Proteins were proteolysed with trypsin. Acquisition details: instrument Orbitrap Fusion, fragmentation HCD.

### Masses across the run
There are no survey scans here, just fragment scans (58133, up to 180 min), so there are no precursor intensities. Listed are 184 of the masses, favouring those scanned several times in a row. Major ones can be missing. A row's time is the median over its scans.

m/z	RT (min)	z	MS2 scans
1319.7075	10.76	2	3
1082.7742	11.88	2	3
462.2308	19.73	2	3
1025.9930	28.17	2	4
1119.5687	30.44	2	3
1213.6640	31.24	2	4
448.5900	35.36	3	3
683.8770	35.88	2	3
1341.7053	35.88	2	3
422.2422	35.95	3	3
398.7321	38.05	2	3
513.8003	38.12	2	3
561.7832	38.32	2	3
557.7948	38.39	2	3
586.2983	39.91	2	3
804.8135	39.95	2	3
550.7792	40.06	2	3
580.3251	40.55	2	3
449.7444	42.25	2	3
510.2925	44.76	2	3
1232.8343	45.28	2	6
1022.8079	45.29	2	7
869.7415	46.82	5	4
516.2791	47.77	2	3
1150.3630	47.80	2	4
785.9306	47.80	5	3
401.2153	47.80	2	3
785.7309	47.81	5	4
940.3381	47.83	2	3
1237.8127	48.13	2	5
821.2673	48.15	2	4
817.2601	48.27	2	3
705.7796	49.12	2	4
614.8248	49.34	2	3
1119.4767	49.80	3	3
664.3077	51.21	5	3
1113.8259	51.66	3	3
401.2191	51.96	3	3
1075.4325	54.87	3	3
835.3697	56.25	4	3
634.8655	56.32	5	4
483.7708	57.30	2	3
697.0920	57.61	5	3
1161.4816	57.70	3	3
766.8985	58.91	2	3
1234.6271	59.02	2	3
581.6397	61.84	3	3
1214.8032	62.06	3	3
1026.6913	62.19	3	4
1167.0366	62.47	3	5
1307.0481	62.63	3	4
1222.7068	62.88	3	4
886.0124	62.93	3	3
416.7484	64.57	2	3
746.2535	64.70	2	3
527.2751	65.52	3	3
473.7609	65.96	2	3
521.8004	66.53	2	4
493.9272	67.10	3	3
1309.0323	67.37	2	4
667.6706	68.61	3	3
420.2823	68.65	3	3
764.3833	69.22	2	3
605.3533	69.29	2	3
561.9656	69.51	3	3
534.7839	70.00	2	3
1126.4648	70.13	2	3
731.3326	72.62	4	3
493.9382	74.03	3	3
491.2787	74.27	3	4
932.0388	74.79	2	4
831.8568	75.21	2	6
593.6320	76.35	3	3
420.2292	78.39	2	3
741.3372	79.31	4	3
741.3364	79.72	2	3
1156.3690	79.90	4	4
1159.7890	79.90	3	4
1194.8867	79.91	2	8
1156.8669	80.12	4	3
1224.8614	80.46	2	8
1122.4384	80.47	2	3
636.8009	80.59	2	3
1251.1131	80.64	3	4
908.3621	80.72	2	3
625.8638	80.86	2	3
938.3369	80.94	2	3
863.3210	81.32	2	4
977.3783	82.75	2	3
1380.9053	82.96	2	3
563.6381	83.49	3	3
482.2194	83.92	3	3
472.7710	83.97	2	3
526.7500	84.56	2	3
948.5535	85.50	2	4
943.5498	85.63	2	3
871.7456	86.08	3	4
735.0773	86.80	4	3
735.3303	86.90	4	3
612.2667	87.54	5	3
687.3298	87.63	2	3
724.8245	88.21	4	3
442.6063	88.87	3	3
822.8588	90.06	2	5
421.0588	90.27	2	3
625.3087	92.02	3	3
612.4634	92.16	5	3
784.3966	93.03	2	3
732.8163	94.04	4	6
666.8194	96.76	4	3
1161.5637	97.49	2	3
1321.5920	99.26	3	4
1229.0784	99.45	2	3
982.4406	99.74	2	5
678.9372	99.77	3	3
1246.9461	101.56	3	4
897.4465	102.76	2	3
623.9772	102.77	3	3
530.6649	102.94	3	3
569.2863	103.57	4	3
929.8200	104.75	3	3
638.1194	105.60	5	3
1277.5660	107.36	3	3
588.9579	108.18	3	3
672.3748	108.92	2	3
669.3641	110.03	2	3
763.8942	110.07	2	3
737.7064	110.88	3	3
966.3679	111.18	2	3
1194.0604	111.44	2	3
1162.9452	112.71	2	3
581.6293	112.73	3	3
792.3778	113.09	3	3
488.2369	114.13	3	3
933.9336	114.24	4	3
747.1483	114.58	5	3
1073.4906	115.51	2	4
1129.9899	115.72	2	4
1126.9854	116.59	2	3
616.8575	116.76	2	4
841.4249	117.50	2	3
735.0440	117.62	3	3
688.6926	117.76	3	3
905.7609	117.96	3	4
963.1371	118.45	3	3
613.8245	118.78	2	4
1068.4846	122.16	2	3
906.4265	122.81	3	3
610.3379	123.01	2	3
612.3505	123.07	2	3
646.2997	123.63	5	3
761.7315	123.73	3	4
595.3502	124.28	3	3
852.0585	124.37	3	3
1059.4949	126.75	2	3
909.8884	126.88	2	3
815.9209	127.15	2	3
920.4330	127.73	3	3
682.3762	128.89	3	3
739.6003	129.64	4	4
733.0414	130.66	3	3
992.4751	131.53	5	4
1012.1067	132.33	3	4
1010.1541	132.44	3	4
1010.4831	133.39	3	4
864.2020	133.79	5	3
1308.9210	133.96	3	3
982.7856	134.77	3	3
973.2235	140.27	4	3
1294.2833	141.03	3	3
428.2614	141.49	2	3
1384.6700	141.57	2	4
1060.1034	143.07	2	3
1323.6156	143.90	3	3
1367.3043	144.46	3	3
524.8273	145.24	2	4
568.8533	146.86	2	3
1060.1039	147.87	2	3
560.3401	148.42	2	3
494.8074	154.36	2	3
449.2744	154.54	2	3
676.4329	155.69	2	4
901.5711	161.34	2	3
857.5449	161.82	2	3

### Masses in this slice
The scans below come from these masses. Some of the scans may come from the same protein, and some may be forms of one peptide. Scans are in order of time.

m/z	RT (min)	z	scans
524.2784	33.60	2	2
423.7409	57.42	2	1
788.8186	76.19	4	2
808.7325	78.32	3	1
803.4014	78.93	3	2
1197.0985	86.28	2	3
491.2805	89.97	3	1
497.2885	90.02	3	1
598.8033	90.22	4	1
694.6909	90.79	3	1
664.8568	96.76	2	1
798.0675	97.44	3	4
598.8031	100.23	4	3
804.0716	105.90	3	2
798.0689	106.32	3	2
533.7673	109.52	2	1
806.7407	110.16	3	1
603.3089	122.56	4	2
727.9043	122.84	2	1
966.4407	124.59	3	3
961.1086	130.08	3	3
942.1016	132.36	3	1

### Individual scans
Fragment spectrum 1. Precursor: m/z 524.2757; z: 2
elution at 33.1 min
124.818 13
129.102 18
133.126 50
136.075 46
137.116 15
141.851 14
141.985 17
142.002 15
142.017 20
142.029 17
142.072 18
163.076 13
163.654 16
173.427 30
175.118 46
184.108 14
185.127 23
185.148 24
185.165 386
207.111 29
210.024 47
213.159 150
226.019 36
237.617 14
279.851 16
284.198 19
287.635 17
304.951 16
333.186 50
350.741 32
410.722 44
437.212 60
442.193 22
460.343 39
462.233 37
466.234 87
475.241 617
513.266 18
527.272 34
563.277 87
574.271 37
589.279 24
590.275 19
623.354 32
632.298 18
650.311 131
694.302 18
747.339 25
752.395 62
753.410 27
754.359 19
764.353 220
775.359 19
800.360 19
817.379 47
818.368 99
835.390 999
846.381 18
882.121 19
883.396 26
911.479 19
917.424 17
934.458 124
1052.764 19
Peptide call: IVANSTEASR - near certain, 99%
Fragment assignments: 835.390 [y8], 185.165 [a2], 764.353 [y7], 213.159 [b2], 650.311 [y6], 934.458 [y9], 818.368 [y8-NH3], 563.277 [y5], 333.186 [y3], 817.379 [y8-H2O], 175.118 [y1], 462.233 [y4], 284.198 [b3], 632.298 [y6-H2O], 917.424 [y9-NH3]

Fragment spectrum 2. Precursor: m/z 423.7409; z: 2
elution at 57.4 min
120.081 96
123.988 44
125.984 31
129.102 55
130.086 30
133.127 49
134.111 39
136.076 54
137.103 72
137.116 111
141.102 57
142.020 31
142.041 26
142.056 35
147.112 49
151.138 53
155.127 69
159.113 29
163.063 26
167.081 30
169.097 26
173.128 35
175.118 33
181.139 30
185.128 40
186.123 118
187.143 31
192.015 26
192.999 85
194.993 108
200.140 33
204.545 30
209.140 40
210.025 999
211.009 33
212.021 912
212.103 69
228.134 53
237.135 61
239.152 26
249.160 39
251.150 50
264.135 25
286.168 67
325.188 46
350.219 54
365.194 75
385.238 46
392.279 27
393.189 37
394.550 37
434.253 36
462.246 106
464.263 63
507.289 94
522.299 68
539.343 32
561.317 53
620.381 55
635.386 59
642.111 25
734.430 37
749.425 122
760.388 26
Peptide call: none found

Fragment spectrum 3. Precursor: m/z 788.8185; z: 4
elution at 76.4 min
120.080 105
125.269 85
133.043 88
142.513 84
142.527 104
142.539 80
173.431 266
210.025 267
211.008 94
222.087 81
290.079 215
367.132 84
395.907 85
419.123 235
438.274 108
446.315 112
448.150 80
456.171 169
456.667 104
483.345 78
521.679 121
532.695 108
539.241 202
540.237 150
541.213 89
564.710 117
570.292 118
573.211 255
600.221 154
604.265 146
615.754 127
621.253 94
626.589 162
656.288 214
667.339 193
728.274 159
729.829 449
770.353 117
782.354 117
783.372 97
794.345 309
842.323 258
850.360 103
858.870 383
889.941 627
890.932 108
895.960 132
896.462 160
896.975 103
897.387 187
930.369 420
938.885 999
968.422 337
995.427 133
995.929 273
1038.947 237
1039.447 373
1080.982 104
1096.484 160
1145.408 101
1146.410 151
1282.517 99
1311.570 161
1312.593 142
Peptide call: STC[Carbamidomethyl]HNQNSM[Oxidation]SIC[Carbamidomethyl]EEFSQQADDKGC[Carbamidomethyl]FR - near certain, 99%
Fragment assignments: 938.885 [y15++], 729.829 [y12++], 930.369 [y15-NH3++], 858.870 [y14++], 1039.447 [y17++ 13C], 968.422 [y8], 794.345 [y13++], 995.929 [y16++ 13C], 842.323 [b7], 573.211 [b10-H2O++], 1038.947 [y17++], 419.123 [int(C[Carbamidomethyl]EE)], 290.079 [int(C[Carbamidomethyl]E)], 656.288 [y11++], 539.241 [y4], 667.339 [y5], 897.387 [y7], 456.171 [b8-H2O++], 1311.570 [y11], 1096.484 [y9], 728.274 [b6], 600.221 [b5], 1146.410 [b10-NH3], 540.237 [y9-NH3++], 604.265 [y10-NH3++], 995.427 [y16++], 782.354 [y6], 120.080 [F immonium], 456.667 [b8-NH3++], 850.360 [y14-NH3++], 1145.408 [b10-H2O], 133.043 [C(cam) immonium]

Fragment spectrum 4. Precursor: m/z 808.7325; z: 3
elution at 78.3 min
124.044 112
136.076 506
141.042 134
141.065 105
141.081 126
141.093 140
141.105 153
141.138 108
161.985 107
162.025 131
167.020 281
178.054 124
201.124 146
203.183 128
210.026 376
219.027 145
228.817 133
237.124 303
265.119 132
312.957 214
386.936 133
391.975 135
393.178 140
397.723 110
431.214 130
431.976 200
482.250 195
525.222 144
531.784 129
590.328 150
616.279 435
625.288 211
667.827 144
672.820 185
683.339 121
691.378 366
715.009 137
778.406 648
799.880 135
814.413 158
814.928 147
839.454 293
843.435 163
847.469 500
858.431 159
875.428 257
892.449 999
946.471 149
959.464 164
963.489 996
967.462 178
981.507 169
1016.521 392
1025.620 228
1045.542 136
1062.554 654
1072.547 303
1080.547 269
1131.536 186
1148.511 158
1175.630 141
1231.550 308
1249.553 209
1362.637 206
Peptide call: YTQVW[Dioxidation]SHDVTIVANSTEASRK - very likely, 85%
Fragment assignments: 892.449 [y8], 963.489 [y9], 1062.554 [y10], 778.406 [y7], 136.076 [Y immonium], 616.279 [b10-H2O++], 1016.521 [y18++], 691.378 [y6], 1231.550 [b10-H2O], 237.124 [a2], 1080.547 [y19++], 875.428 [y8-NH3], 625.288 [b10++], 1249.553 [b10], 1362.637 [b11], 482.250 [y9++], 672.820 [b11-H2O++], 1148.511 [b9], 814.413 [y15++], 590.328 [y5], 946.471 [y9-NH3], 201.124 [int(VT)], 525.222 [b8++], 1175.630 [y11], 393.178 [b3], 1045.542 [y10-NH3], 265.119 [b2], 531.784 [y10++]

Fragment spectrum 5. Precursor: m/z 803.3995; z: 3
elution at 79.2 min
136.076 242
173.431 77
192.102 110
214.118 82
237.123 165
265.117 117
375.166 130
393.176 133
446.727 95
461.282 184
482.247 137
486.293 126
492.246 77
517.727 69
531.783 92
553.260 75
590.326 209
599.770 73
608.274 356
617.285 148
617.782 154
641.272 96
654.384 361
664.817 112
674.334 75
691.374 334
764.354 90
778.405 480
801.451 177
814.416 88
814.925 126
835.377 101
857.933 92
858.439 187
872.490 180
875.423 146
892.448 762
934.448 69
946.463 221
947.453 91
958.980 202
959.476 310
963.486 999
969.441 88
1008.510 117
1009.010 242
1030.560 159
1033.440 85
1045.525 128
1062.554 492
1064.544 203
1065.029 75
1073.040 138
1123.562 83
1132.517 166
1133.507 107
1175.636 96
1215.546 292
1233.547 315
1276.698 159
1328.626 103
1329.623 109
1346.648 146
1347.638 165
Against scan 4, this peptide measures about 16.00 Da lighter. Recurring here: scan 4's y7, y8, y9, y9++, y10, y10++, y11 and y15++. Shifted by that mass, divided by the ion's charge: that scan's b9 to 1132.517, b10 to 1233.547, b10++ to 617.285, b11 to 1346.648, y18++ to 1008.510.
Peptide call: YTQVW[Oxidation]SHDVTIVANSTEASRK - very likely, 90%
Fragment assignments: 963.486 [y9], 892.448 [y8], 1062.554 [y10], 778.405 [y7], 608.274 [b10-H2O++], 691.374 [y6], 1233.547 [b10], 959.476 [y17++ 13C], 1215.546 [b10-H2O], 136.076 [Y immonium], 1009.010 [y18++ 13C], 946.463 [y9-NH3], 590.326 [y5], 958.980 [y17++], 858.439 [y16++ 13C], 461.282 [y4], 1132.517 [b9], 237.123 [a2], 1276.698 [y12], 617.782 [b10++ 13C], 617.285 [b10++], 1346.648 [b11], 875.423 [y8-NH3], 482.247 [y9++], 393.176 [b3], 375.166 [b3-H2O], 1045.525 [y10-NH3], 265.117 [b2], 1008.510 [y18++], 664.817 [b11-H2O++], 1329.623 [b11-NH3], 1328.626 [b11-H2O], 1175.636 [y11], 446.727 [y8++], 857.933 [y16++], 531.783 [y10++], 814.416 [y15++], 1033.440 [b8], 492.246 [b4]

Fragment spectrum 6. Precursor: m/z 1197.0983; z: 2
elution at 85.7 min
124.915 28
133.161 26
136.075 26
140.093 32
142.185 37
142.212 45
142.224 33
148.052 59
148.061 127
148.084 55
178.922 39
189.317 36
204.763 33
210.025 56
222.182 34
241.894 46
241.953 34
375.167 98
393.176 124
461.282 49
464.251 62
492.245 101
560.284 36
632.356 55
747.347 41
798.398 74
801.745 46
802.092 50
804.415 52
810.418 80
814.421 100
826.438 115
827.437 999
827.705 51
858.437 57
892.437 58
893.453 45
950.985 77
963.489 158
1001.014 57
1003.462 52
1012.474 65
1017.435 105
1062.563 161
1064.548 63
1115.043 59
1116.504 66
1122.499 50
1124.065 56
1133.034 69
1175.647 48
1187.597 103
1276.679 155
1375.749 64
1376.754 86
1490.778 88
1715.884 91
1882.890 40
Peptide call: YTQVWSHDVTIVANSTEASRK with an M+1 precursor - near certain, 99%
Fragment assignments: 1062.563 [y10], 963.489 [y9], 1276.679 [y12], 393.176 [b3], 1017.435 [b8], 1187.597 [parent-H2O++], 492.245 [b4], 814.421 [y15++], 375.167 [b3-H2O], 1490.778 [y14], 1376.754 [y13 13C], 950.985 [y17++], 1116.504 [b9], 1375.749 [y13], 1064.548 [y19++], 464.251 [a4], 1115.043 [b20-NH3++], 892.437 [y8], 461.282 [y4], 1175.647 [y11], 747.347 [b6-H2O], 136.075 [Y immonium]

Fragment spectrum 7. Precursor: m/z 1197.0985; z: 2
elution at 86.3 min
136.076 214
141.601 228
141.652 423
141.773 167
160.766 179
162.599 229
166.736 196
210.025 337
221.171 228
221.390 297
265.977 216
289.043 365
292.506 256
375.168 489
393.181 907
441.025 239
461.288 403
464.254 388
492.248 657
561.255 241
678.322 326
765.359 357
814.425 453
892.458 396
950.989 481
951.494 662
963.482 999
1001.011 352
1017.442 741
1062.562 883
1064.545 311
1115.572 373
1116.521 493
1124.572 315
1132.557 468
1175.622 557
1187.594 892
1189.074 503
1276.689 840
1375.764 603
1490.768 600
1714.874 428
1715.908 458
Peptide call: YTQVWSHDVTIVANSTEASRK with an M+1 precursor - near certain, 99%
Fragment assignments: 963.482 [y9], 393.181 [b3], 1187.594 [parent-H2O++], 1062.562 [y10], 1276.689 [y12], 1017.442 [b8], 951.494 [y17++ 13C], 492.248 [b4], 1375.764 [y13], 1490.768 [y14], 1175.622 [y11], 1116.521 [b9], 375.168 [b3-H2O], 950.989 [y17++], 814.425 [y15++], 1714.874 [y16], 461.288 [y4], 892.458 [y8], 464.254 [a4], 765.359 [b6], 678.322 [b5], 1064.545 [y19++], 136.076 [Y immonium]

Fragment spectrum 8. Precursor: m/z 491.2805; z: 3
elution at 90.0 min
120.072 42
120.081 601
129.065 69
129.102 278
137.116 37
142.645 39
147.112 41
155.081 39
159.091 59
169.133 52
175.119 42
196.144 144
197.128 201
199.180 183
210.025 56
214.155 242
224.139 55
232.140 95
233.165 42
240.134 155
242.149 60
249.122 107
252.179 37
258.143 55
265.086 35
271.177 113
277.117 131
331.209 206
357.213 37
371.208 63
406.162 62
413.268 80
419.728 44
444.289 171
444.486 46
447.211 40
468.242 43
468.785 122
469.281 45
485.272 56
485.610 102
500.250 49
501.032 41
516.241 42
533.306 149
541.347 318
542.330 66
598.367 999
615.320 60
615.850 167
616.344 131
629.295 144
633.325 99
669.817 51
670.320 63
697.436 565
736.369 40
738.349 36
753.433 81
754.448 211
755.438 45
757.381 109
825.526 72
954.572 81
Peptide call: QIFEEKVGPLVGR - near certain, 99%
Fragment assignments: 598.367 [y6], 120.081 [F immonium], 697.436 [y7], 541.347 [y5], 214.155 [a2], 331.209 [y3], 444.289 [y4], 615.850 [y11++], 240.134 [int(EK-H2O)], 533.306 [y10-H2O++], 629.295 [b5-H2O], 277.117 [int(FE)], 468.785 [y9-H2O++], 271.177 [y5++], 757.381 [b6-H2O], 249.122 [int(FE-CO)], 485.610 [parent-NH3+++], 232.140 [y2], 954.572 [y9], 413.268 [y8++], 825.526 [y8], 371.208 [b3-H2O], 406.162 [int(FEE)], 242.149 [b2], 485.272 [parent-H2O+++], 258.143 [int(EK)], 224.139 [b2-H2O], 500.250 [b4-H2O], 469.281 [y9-NH3++], 175.119 [y1], 155.081 [int(GP)], 357.213 [int(EKV)]

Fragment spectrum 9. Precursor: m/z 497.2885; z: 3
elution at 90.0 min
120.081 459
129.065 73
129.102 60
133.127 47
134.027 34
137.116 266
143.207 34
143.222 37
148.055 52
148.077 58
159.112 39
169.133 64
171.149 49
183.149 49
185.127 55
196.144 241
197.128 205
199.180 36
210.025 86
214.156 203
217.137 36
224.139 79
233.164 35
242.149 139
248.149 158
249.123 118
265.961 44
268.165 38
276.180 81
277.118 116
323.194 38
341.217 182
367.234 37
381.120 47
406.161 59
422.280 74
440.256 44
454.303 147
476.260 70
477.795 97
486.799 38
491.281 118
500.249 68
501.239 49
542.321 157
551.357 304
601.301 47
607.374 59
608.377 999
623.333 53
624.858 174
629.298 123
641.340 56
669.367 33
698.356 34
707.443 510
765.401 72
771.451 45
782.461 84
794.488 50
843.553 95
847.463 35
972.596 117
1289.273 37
Against scan 8, the neutral mass is about 18.02 Da heavier. Recurring here: that scan's b2. Moved by the same mass, divided by the ion's charge: that scan's y8 to 843.553, y8++ to 422.280, y9 to 972.596.
Peptide call: QIFEEK[Label:13C(6)15N(2)]VGPLVGR[Label:13C(6)15N(4)] - near certain, 99%
Fragment assignments: 608.377 [y6], 707.443 [y7], 120.081 [F immonium], 551.357 [y5], 214.156 [a2], 341.217 [y3], 624.858 [b11++], 542.321 [y10-H2O++], 454.303 [y4], 242.149 [b2], 629.298 [b5-H2O], 491.281 [parent-H2O+++], 249.123 [int(FE-CO)], 972.596 [y9], 277.118 [int(FE)], 477.795 [y9-H2O++], 843.553 [y8], 276.180 [y5++], 224.139 [b2-H2O], 422.280 [y8++], 765.401 [b6-H2O], 500.249 [b4-H2O], 406.161 [int(FEE)], 185.127 [y1], 501.239 [b4-NH3], 268.165 [int(GPL)], 486.799 [y9++], 367.234 [int(VGPL)]

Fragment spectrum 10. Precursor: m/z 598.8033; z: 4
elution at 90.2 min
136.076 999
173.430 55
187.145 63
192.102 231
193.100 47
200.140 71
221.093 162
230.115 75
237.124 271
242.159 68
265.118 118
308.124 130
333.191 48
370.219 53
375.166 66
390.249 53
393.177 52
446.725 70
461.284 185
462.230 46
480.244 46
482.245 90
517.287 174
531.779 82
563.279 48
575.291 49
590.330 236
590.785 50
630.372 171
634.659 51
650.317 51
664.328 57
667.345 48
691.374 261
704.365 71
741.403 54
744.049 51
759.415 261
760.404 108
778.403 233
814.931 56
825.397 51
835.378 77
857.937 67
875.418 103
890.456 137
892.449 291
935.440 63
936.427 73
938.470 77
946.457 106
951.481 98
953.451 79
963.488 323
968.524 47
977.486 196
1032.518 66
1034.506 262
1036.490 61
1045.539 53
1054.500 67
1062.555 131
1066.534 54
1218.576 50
Compared with scan 5, this peptide measures about 15.99 Da lighter. Recurring here: that scan's y7, y8, y8++, y9, y9++, y10, y10++ and y16++.
Peptide call: YTQVWSHDVTIVANSTEASRK - near certain, 99%
Fragment assignments: 136.076 [Y immonium], 963.488 [y9], 892.449 [y8], 237.124 [a2], 691.374 [y6], 590.330 [y5], 778.403 [y7], 461.284 [y4], 1062.555 [y10], 265.118 [b2], 760.404 [y7-H2O], 946.457 [y9-NH3], 875.418 [y8-NH3], 482.245 [y9++], 531.779 [y10++], 230.115 [int(TQ)], 446.725 [y8++], 857.937 [y16++], 375.166 [b3-H2O], 1036.490 [b19-H2O++], 390.249 [y3], 1045.539 [y10-NH3], 393.177 [b3], 667.345 [y18+++]

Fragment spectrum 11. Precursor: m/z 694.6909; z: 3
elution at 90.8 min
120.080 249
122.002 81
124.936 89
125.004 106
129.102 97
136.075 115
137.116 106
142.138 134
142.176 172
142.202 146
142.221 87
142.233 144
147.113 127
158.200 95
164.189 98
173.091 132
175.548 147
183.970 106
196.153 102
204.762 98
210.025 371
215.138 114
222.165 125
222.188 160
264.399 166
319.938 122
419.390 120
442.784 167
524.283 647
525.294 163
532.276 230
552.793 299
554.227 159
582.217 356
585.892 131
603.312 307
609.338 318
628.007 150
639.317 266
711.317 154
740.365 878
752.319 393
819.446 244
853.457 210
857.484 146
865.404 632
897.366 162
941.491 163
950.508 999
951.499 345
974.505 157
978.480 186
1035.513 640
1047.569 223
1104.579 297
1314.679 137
Peptide call: AEDEHLGILGPPIHANVGDK - near certain, 99%
Fragment assignments: 950.508 [y9], 740.365 [y7], 524.283 [y10++], 1035.513 [b10], 865.404 [b8], 752.319 [b7], 582.217 [b5], 609.338 [y12++], 603.312 [y6], 552.793 [y11++], 1104.579 [y11], 819.446 [y16++], 532.276 [y5], 1047.569 [y10], 853.457 [y8], 978.480 [b9], 941.491 [y18++], 173.091 [a2], 147.113 [y1], 129.102 [y1-H2O]

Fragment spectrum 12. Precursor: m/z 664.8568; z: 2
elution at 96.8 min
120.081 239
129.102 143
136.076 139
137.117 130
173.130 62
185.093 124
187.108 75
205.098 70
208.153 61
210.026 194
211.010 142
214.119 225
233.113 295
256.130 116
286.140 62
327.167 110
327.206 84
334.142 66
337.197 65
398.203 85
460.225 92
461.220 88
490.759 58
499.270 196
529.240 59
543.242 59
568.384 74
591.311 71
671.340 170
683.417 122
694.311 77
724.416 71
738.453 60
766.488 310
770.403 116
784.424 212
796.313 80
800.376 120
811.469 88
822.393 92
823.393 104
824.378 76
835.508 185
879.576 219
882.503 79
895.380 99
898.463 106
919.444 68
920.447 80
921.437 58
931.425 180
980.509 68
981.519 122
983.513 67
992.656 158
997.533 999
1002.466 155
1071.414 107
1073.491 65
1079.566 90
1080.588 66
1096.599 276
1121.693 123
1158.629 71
Peptide call: VNLKLDQADVVD - near certain, 99%
Fragment assignments: 997.533 [b9], 233.113 [y2], 1096.599 [b10], 214.119 [b2], 499.270 [b9++], 683.417 [b6], 1079.566 [b10-NH3], 811.469 [b7], 327.206 [b3], 882.503 [b8], 568.384 [b5], 980.509 [b9-NH3], 286.140 [int(ADV)], 490.759 [b9-NH3++]

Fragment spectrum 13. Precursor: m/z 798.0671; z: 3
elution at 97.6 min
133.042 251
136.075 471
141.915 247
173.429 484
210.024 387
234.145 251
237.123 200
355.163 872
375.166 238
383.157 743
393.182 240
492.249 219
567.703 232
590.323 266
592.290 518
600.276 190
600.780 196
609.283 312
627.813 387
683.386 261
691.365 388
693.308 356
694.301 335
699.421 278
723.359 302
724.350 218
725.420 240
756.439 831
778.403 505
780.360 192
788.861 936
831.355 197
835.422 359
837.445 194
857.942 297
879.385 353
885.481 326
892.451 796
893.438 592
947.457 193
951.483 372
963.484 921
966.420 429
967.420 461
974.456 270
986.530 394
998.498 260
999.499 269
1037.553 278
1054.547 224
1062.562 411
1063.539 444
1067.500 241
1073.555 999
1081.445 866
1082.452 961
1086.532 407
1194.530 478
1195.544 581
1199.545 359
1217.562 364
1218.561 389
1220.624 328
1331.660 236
The same neutral mass as scan 10, in a different charge state, but 7 min later. Recurring here: scan 10's b3, y5, y6, y7, y8, y9, y10 and y16++.
Peptide call: YTQVWSHDVTIVANSTEASRK - near certain, 99%
Fragment assignments: 963.484 [y9], 892.451 [y8], 893.438 [b16-NH3++], 778.403 [y7], 136.075 [Y immonium], 1062.562 [y10], 1218.561 [b10 13C], 691.365 [y6], 1217.562 [b10], 1199.545 [b10-H2O], 609.283 [b10++], 857.942 [y16++], 590.323 [y5], 393.182 [b3], 375.166 [b3-H2O], 492.249 [b4], 237.123 [a2], 600.780 [b10-NH3++], 600.276 [b10-H2O++]

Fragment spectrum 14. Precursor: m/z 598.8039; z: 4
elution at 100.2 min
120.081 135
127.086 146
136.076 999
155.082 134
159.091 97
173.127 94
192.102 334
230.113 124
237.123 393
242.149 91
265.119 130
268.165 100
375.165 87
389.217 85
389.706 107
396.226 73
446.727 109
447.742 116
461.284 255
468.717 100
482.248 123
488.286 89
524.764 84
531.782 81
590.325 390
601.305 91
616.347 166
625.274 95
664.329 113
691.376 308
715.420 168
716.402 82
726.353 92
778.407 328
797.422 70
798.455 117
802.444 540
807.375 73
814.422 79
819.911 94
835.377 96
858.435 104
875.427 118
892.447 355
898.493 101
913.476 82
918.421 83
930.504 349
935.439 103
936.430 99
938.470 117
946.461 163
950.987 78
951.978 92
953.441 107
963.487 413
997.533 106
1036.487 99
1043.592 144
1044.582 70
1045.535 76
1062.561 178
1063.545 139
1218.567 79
Same precursor as scan 10, but 10 min later. Shared peaks include scan 10's y6, y7, y8, y8++, y9, y9++, y10 and y10++.
Peptide call: YTQVWSHDVTIVANSTEASRK - near certain, 99%
Fragment assignments: 136.076 [Y immonium], 963.487 [y9], 237.123 [a2], 590.325 [y5], 892.447 [y8], 778.407 [y7], 691.376 [y6], 461.284 [y4], 1062.561 [y10], 946.461 [y9-NH3], 265.119 [b2], 230.113 [int(TQ)], 482.248 [y9++], 875.427 [y8-NH3], 446.727 [y8++], 389.706 [y7++], 1036.487 [b19-H2O++], 159.091 [W immonium], 375.165 [b3-H2O], 531.782 [y10++], 814.422 [y15++], 950.987 [y17++], 1045.535 [y10-NH3]

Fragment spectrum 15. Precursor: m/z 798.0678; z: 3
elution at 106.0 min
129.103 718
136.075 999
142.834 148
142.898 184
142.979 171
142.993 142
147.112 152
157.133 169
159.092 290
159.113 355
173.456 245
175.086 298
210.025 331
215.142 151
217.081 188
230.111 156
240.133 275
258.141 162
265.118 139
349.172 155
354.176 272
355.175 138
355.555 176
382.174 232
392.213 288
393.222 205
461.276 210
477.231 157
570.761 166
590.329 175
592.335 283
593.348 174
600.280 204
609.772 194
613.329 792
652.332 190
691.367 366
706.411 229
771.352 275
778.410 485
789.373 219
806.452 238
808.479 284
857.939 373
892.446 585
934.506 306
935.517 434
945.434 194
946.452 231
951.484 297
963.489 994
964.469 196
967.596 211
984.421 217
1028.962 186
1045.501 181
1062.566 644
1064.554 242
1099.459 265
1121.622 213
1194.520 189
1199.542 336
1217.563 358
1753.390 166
The same precursor as scan 13, but 8 min later. The peaks in common include that scan's b10, y5, y6, y7, y8, y9, y10 and y16++.
Peptide call: YTQVWSHDVTIVANSTEASRK - near certain, 99%
Fragment assignments: 136.075 [Y immonium], 963.489 [y9], 129.103 [y1-H2O], 1062.566 [y10], 892.446 [y8], 778.410 [y7], 857.939 [y16++], 691.367 [y6], 1217.563 [b10], 1199.542 [b10-H2O], 159.092 [W immonium], 1064.554 [y19++], 946.452 [y9-NH3], 461.276 [y4], 600.280 [b10-H2O++], 1045.501 [b19++], 590.329 [y5], 147.112 [y1], 265.118 [b2]

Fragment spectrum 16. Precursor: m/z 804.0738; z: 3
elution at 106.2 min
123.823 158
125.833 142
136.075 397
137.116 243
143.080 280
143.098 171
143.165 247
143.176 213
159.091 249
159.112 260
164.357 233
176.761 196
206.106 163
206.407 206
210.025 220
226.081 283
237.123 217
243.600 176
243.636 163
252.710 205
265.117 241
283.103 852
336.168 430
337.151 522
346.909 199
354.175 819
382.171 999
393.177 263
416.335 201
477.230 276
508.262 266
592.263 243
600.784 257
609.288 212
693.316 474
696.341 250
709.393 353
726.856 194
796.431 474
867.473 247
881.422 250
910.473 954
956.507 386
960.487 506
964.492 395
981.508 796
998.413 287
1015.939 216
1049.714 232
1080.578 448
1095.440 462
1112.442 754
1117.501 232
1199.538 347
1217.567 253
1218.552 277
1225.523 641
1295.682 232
Relative to scan 14, this peptide measures about 18.01 Da heavier. The peaks in common include that scan's b2. Moved by the same mass: scan 14's y6 to 709.393, y7 to 796.431, y8 to 910.473, y9 to 981.508, y10 to 1080.578.
Peptide call: YTQVWSHDVTIVANSTEASR[Label:13C(6)15N(4)]K[Label:13C(6)15N(2)] - very likely, 90%
Fragment assignments: 910.473 [y8], 981.508 [y9], 796.431 [y7], 1080.578 [y10], 136.075 [Y immonium], 964.492 [y9-NH3], 709.393 [y6], 1199.538 [b10-H2O], 393.177 [b3], 1217.567 [b10], 159.091 [W immonium], 137.116 [y1-H2O], 265.117 [b2], 237.123 [a2], 609.288 [b10++]

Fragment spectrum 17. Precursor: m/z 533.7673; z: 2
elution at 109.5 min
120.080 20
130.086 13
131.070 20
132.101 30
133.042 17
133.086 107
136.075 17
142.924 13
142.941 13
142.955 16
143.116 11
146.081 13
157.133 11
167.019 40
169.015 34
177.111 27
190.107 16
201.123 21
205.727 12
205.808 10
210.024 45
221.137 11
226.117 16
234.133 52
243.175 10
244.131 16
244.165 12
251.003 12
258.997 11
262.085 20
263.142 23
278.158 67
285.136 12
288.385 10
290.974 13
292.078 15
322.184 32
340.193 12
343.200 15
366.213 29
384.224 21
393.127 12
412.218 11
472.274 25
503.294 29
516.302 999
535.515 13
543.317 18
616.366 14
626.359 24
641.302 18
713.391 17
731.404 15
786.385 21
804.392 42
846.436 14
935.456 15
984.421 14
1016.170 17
Peptide call: DKVSLTC[Carbamidomethyl]MI - likely, 75%
Fragment assignments: 804.392 [b7], 132.101 [y1], 626.359 [b6-H2O], 263.142 [y2], 786.385 [b7-H2O], 543.317 [b5], 133.042 [C(cam) immonium], 226.117 [b2-H2O], 244.131 [b2], 343.200 [b3], 412.218 [b4-H2O]

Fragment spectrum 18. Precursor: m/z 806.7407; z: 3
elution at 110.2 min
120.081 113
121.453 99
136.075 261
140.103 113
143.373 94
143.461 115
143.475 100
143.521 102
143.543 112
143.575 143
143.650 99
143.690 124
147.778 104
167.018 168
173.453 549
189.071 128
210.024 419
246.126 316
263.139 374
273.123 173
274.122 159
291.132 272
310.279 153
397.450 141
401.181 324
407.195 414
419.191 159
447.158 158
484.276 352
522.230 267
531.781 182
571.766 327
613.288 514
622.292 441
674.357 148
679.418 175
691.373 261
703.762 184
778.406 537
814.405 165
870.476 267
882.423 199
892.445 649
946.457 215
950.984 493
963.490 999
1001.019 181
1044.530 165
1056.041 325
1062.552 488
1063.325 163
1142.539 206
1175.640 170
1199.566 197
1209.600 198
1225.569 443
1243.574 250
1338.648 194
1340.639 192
Against scan 14, this peptide measures about 26.01 Da heavier. Recurring here: scan 14's y6, y7, y8, y9, y10, y10++ and y17++. Moved by the same mass: that scan's b2 to 291.132.
Peptide call: [Delta:H(2)C(2)]-YTQVWSHDVTIVANSTEASRK - toss-up, 60%
Fragment assignments: 963.490 [y9], 892.445 [y8], 778.406 [y7], 613.288 [b10-H2O++], 950.984 [y17++], 1062.552 [y10], 1225.569 [b10-H2O], 622.292 [b10++], 263.139 [a2], 571.766 [b9++], 1056.041 [y19-NH3++], 401.181 [b3-H2O], 291.132 [b2], 522.230 [b8++], 691.373 [y6], 136.075 [Y immonium], 1243.574 [b10], 946.457 [y9-NH3], 1142.539 [b9], 1209.600 [parent++], 1338.648 [b11-H2O], 531.781 [y10++], 273.123 [b2-H2O], 1175.640 [y11], 1044.530 [y10-H2O], 419.191 [b3]

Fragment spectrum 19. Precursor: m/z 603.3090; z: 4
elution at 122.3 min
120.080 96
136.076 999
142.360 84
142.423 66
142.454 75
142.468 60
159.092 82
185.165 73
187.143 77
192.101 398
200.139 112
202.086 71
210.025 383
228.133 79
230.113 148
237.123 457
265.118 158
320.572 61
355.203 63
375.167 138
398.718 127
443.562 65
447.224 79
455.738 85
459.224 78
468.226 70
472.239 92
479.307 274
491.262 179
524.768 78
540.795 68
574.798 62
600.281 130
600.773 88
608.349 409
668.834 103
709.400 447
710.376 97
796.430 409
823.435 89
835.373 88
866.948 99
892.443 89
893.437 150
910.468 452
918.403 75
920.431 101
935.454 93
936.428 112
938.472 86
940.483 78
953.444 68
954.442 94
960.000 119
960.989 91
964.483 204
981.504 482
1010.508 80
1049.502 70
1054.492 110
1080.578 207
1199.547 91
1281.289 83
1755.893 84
The same neutral mass as scan 16, at another charge, but 16 min later. Shared peaks include scan 16's b2, y6, y7, y8, y9 and y10.
Peptide call: YTQVWSHDVTIVANSTEASR[Label:13C(6)15N(4)]K[Label:13C(6)15N(2)] - near certain, 99%
Fragment assignments: 136.076 [Y immonium], 981.504 [y9], 237.123 [a2], 910.468 [y8], 709.400 [y6], 796.430 [y7], 608.349 [y5], 479.307 [y4], 1080.578 [y10], 964.483 [y9-NH3], 491.262 [y9++], 265.118 [b2], 893.437 [y8-NH3], 230.113 [int(TQ)], 375.167 [b3-H2O], 600.281 [b10-H2O++], 398.718 [y7++], 960.000 [y17++], 200.139 [int(QV-CO)], 866.948 [y16++], 1199.547 [b10-H2O], 823.435 [y15++], 892.443 [y8-H2O], 600.773 [b10-NH3++], 455.738 [y8++], 159.092 [W immonium], 228.133 [int(QV)], 447.224 [y8-NH3++], 540.795 [y10++], 355.203 [y6++]

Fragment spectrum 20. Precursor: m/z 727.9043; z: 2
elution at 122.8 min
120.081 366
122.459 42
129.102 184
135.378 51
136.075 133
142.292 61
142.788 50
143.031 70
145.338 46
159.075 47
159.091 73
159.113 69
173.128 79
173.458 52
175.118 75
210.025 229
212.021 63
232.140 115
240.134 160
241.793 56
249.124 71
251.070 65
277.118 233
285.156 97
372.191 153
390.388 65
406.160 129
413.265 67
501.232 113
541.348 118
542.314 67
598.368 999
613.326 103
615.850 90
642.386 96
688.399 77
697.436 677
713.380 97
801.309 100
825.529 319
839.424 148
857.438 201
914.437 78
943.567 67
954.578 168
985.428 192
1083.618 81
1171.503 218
Against scan 8, the neutral mass is about 17.03 Da lighter. Recurring here: that scan's y2, y5, y6, y7, y8, y8++, y9 and y11++.
Peptide call: [Gln->pyro-Glu]-QIFEEKVGPLVGR - near certain, 99%
Fragment assignments: 598.368 [y6], 697.436 [y7], 120.081 [F immonium], 825.529 [y8], 277.118 [int(FE)], 857.438 [b7], 954.578 [y9], 372.191 [b3], 839.424 [b7-H2O], 406.160 [int(FEE)], 541.348 [y5], 232.140 [y2], 501.232 [b4], 615.850 [y11++], 1083.618 [y10], 175.118 [y1], 249.124 [int(FE-CO)], 542.314 [y10++], 413.265 [y8++]

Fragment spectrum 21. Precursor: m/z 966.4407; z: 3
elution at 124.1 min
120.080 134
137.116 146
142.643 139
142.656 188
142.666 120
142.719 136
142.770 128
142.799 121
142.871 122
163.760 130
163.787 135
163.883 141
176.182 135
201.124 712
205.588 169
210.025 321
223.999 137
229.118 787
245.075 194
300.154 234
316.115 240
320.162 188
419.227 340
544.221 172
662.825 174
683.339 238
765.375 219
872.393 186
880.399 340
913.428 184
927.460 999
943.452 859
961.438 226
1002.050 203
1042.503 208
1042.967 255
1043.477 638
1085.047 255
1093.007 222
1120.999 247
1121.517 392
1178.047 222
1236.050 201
Peptide call: no reliable match

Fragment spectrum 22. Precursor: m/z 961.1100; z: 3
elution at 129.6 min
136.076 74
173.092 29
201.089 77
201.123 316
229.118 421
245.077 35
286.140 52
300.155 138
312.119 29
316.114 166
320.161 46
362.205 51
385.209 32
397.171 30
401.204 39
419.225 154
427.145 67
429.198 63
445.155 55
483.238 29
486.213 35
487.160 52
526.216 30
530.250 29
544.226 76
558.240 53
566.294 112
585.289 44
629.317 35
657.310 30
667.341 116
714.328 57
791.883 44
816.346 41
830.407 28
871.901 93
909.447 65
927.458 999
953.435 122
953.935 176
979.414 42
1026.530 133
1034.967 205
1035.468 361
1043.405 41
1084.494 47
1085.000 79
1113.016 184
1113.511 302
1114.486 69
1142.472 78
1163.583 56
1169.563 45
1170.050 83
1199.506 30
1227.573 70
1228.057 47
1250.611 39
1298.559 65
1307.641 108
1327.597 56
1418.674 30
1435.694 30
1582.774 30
Peptide call: VEAEDLGVYYC[Carbamidomethyl]FQGSHVPYTFGGGTK - near certain, 99%
Fragment assignments: 927.458 [y9], 229.118 [b2], 1035.468 [y18++ 13C], 201.123 [a2], 1113.511 [y20++ 13C], 1034.967 [y18++], 1113.016 [y20++], 953.935 [y17++ 13C], 316.114 [int(AED)], 419.225 [y5], 300.155 [b3], 1026.530 [y10], 953.435 [y17++], 667.341 [y7], 566.294 [y6], 1307.641 [y13], 871.901 [y16++], 1085.000 [y19++ 13C], 201.089 [int(EA)], 544.226 [b5], 136.076 [Y immonium], 909.447 [y9-H2O], 429.198 [b4], 714.328 [b7], 1163.583 [y11], 445.155 [int(EAED)], 286.140 [int(DLG)], 362.205 [y4], 1084.494 [y19++], 320.161 [int(GVY)], 1169.563 [y21++], 791.883 [y15++], 401.204 [a4], 1250.611 [y12], 629.317 [a6], 245.077 [int(ED)], 385.209 [int(DLGV)], 1435.694 [y14], 526.216 [b5-H2O], 1418.674 [y14-NH3], 1582.774 [y15], 657.310 [b6], 173.092 [y4-NH3++], 830.407 [y8]

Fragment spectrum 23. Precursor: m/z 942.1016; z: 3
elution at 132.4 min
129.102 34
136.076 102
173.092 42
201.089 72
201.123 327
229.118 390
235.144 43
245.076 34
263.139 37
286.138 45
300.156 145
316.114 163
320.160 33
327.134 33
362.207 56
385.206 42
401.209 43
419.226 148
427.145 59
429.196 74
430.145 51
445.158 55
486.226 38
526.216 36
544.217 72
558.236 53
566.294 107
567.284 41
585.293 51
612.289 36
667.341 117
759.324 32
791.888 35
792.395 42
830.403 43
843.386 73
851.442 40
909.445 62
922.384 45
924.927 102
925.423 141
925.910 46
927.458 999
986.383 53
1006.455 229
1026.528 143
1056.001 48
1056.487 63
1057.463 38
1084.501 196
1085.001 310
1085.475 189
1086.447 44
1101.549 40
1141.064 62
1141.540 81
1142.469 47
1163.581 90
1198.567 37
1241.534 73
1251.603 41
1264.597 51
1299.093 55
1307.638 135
Compared with scan 22, the neutral mass is about 57.03 Da lighter. Recurring here: scan 22's y6, y7, y8, y9, y10, y11, y13 and y15++. Shifted by that mass, divided by the ion's charge: that scan's y16++ to 843.386, y17++ to 924.927, y18++ to 1006.455, y20++ to 1084.501.
Peptide call: VEAEDLGVYYCFQGSHVPYTFGGGTK - near certain, 99%
Fragment assignments: 927.458 [y9], 229.118 [b2], 201.123 [a2], 1085.001 [y20++ 13C], 1006.455 [y18++], 1084.501 [y20++], 316.114 [int(AED)], 419.226 [y5], 300.156 [b3], 1026.528 [y10], 925.423 [y17++ 13C], 1307.638 [y13], 667.341 [y7], 566.294 [y6], 136.076 [Y immonium], 924.927 [y17++], 1163.581 [y11], 429.196 [b4], 843.386 [y16++], 201.089 [int(EA)], 909.445 [y9-H2O], 362.207 [y4], 445.158 [int(EAED)], 430.145 [int(YYC)], 286.138 [int(DLG)], 830.403 [y8], 235.144 [int(VY-CO)], 173.092 [y4-NH3++], 792.395 [y15++ 13C], 385.206 [int(DLGV)], 263.139 [int(VY)], 526.216 [b5-H2O], 791.888 [y15++], 245.076 [int(ED)], 129.102 [y1-H2O], 320.160 [int(GVY)], 327.134 [int(YY)]

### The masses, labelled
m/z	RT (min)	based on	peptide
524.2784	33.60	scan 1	IVANSTEASR
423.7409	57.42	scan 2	unknown
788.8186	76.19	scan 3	STC[Carbamidomethyl]HNQNSM[Oxidation]SIC[Carbamidomethyl]EEFSQQADDKGC[Carbamidomethyl]FR
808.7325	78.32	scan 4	YTQVW[Dioxidation]SHDVTIVANSTEASRK
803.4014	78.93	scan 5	YTQVW[Oxidation]SHDVTIVANSTEASRK
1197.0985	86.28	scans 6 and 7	YTQVWSHDVTIVANSTEASRK with an M+1 precursor
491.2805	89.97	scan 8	QIFEEKVGPLVGR
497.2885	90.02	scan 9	QIFEEK[Label:13C(6)15N(2)]VGPLVGR[Label:13C(6)15N(4)]
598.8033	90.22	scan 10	YTQVWSHDVTIVANSTEASRK
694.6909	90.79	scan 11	AEDEHLGILGPPIHANVGDK
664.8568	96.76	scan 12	VNLKLDQADVVD
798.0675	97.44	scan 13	YTQVWSHDVTIVANSTEASRK
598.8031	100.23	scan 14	YTQVWSHDVTIVANSTEASRK
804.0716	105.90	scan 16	YTQVWSHDVTIVANSTEASR[Label:13C(6)15N(4)]K[Label:13C(6)15N(2)]
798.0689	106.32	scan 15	YTQVWSHDVTIVANSTEASRK
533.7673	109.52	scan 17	DKVSLTC[Carbamidomethyl]MI (uncertain)
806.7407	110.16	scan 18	[Delta:H(2)C(2)]-YTQVWSHDVTIVANSTEASRK (uncertain)
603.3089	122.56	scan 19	YTQVWSHDVTIVANSTEASR[Label:13C(6)15N(4)]K[Label:13C(6)15N(2)]
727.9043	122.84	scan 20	[Gln->pyro-Glu]-QIFEEKVGPLVGR
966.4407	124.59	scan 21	unknown
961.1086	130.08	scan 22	VEAEDLGVYYC[Carbamidomethyl]FQGSHVPYTFGGGTK
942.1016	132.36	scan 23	VEAEDLGVYYCFQGSHVPYTFGGGTK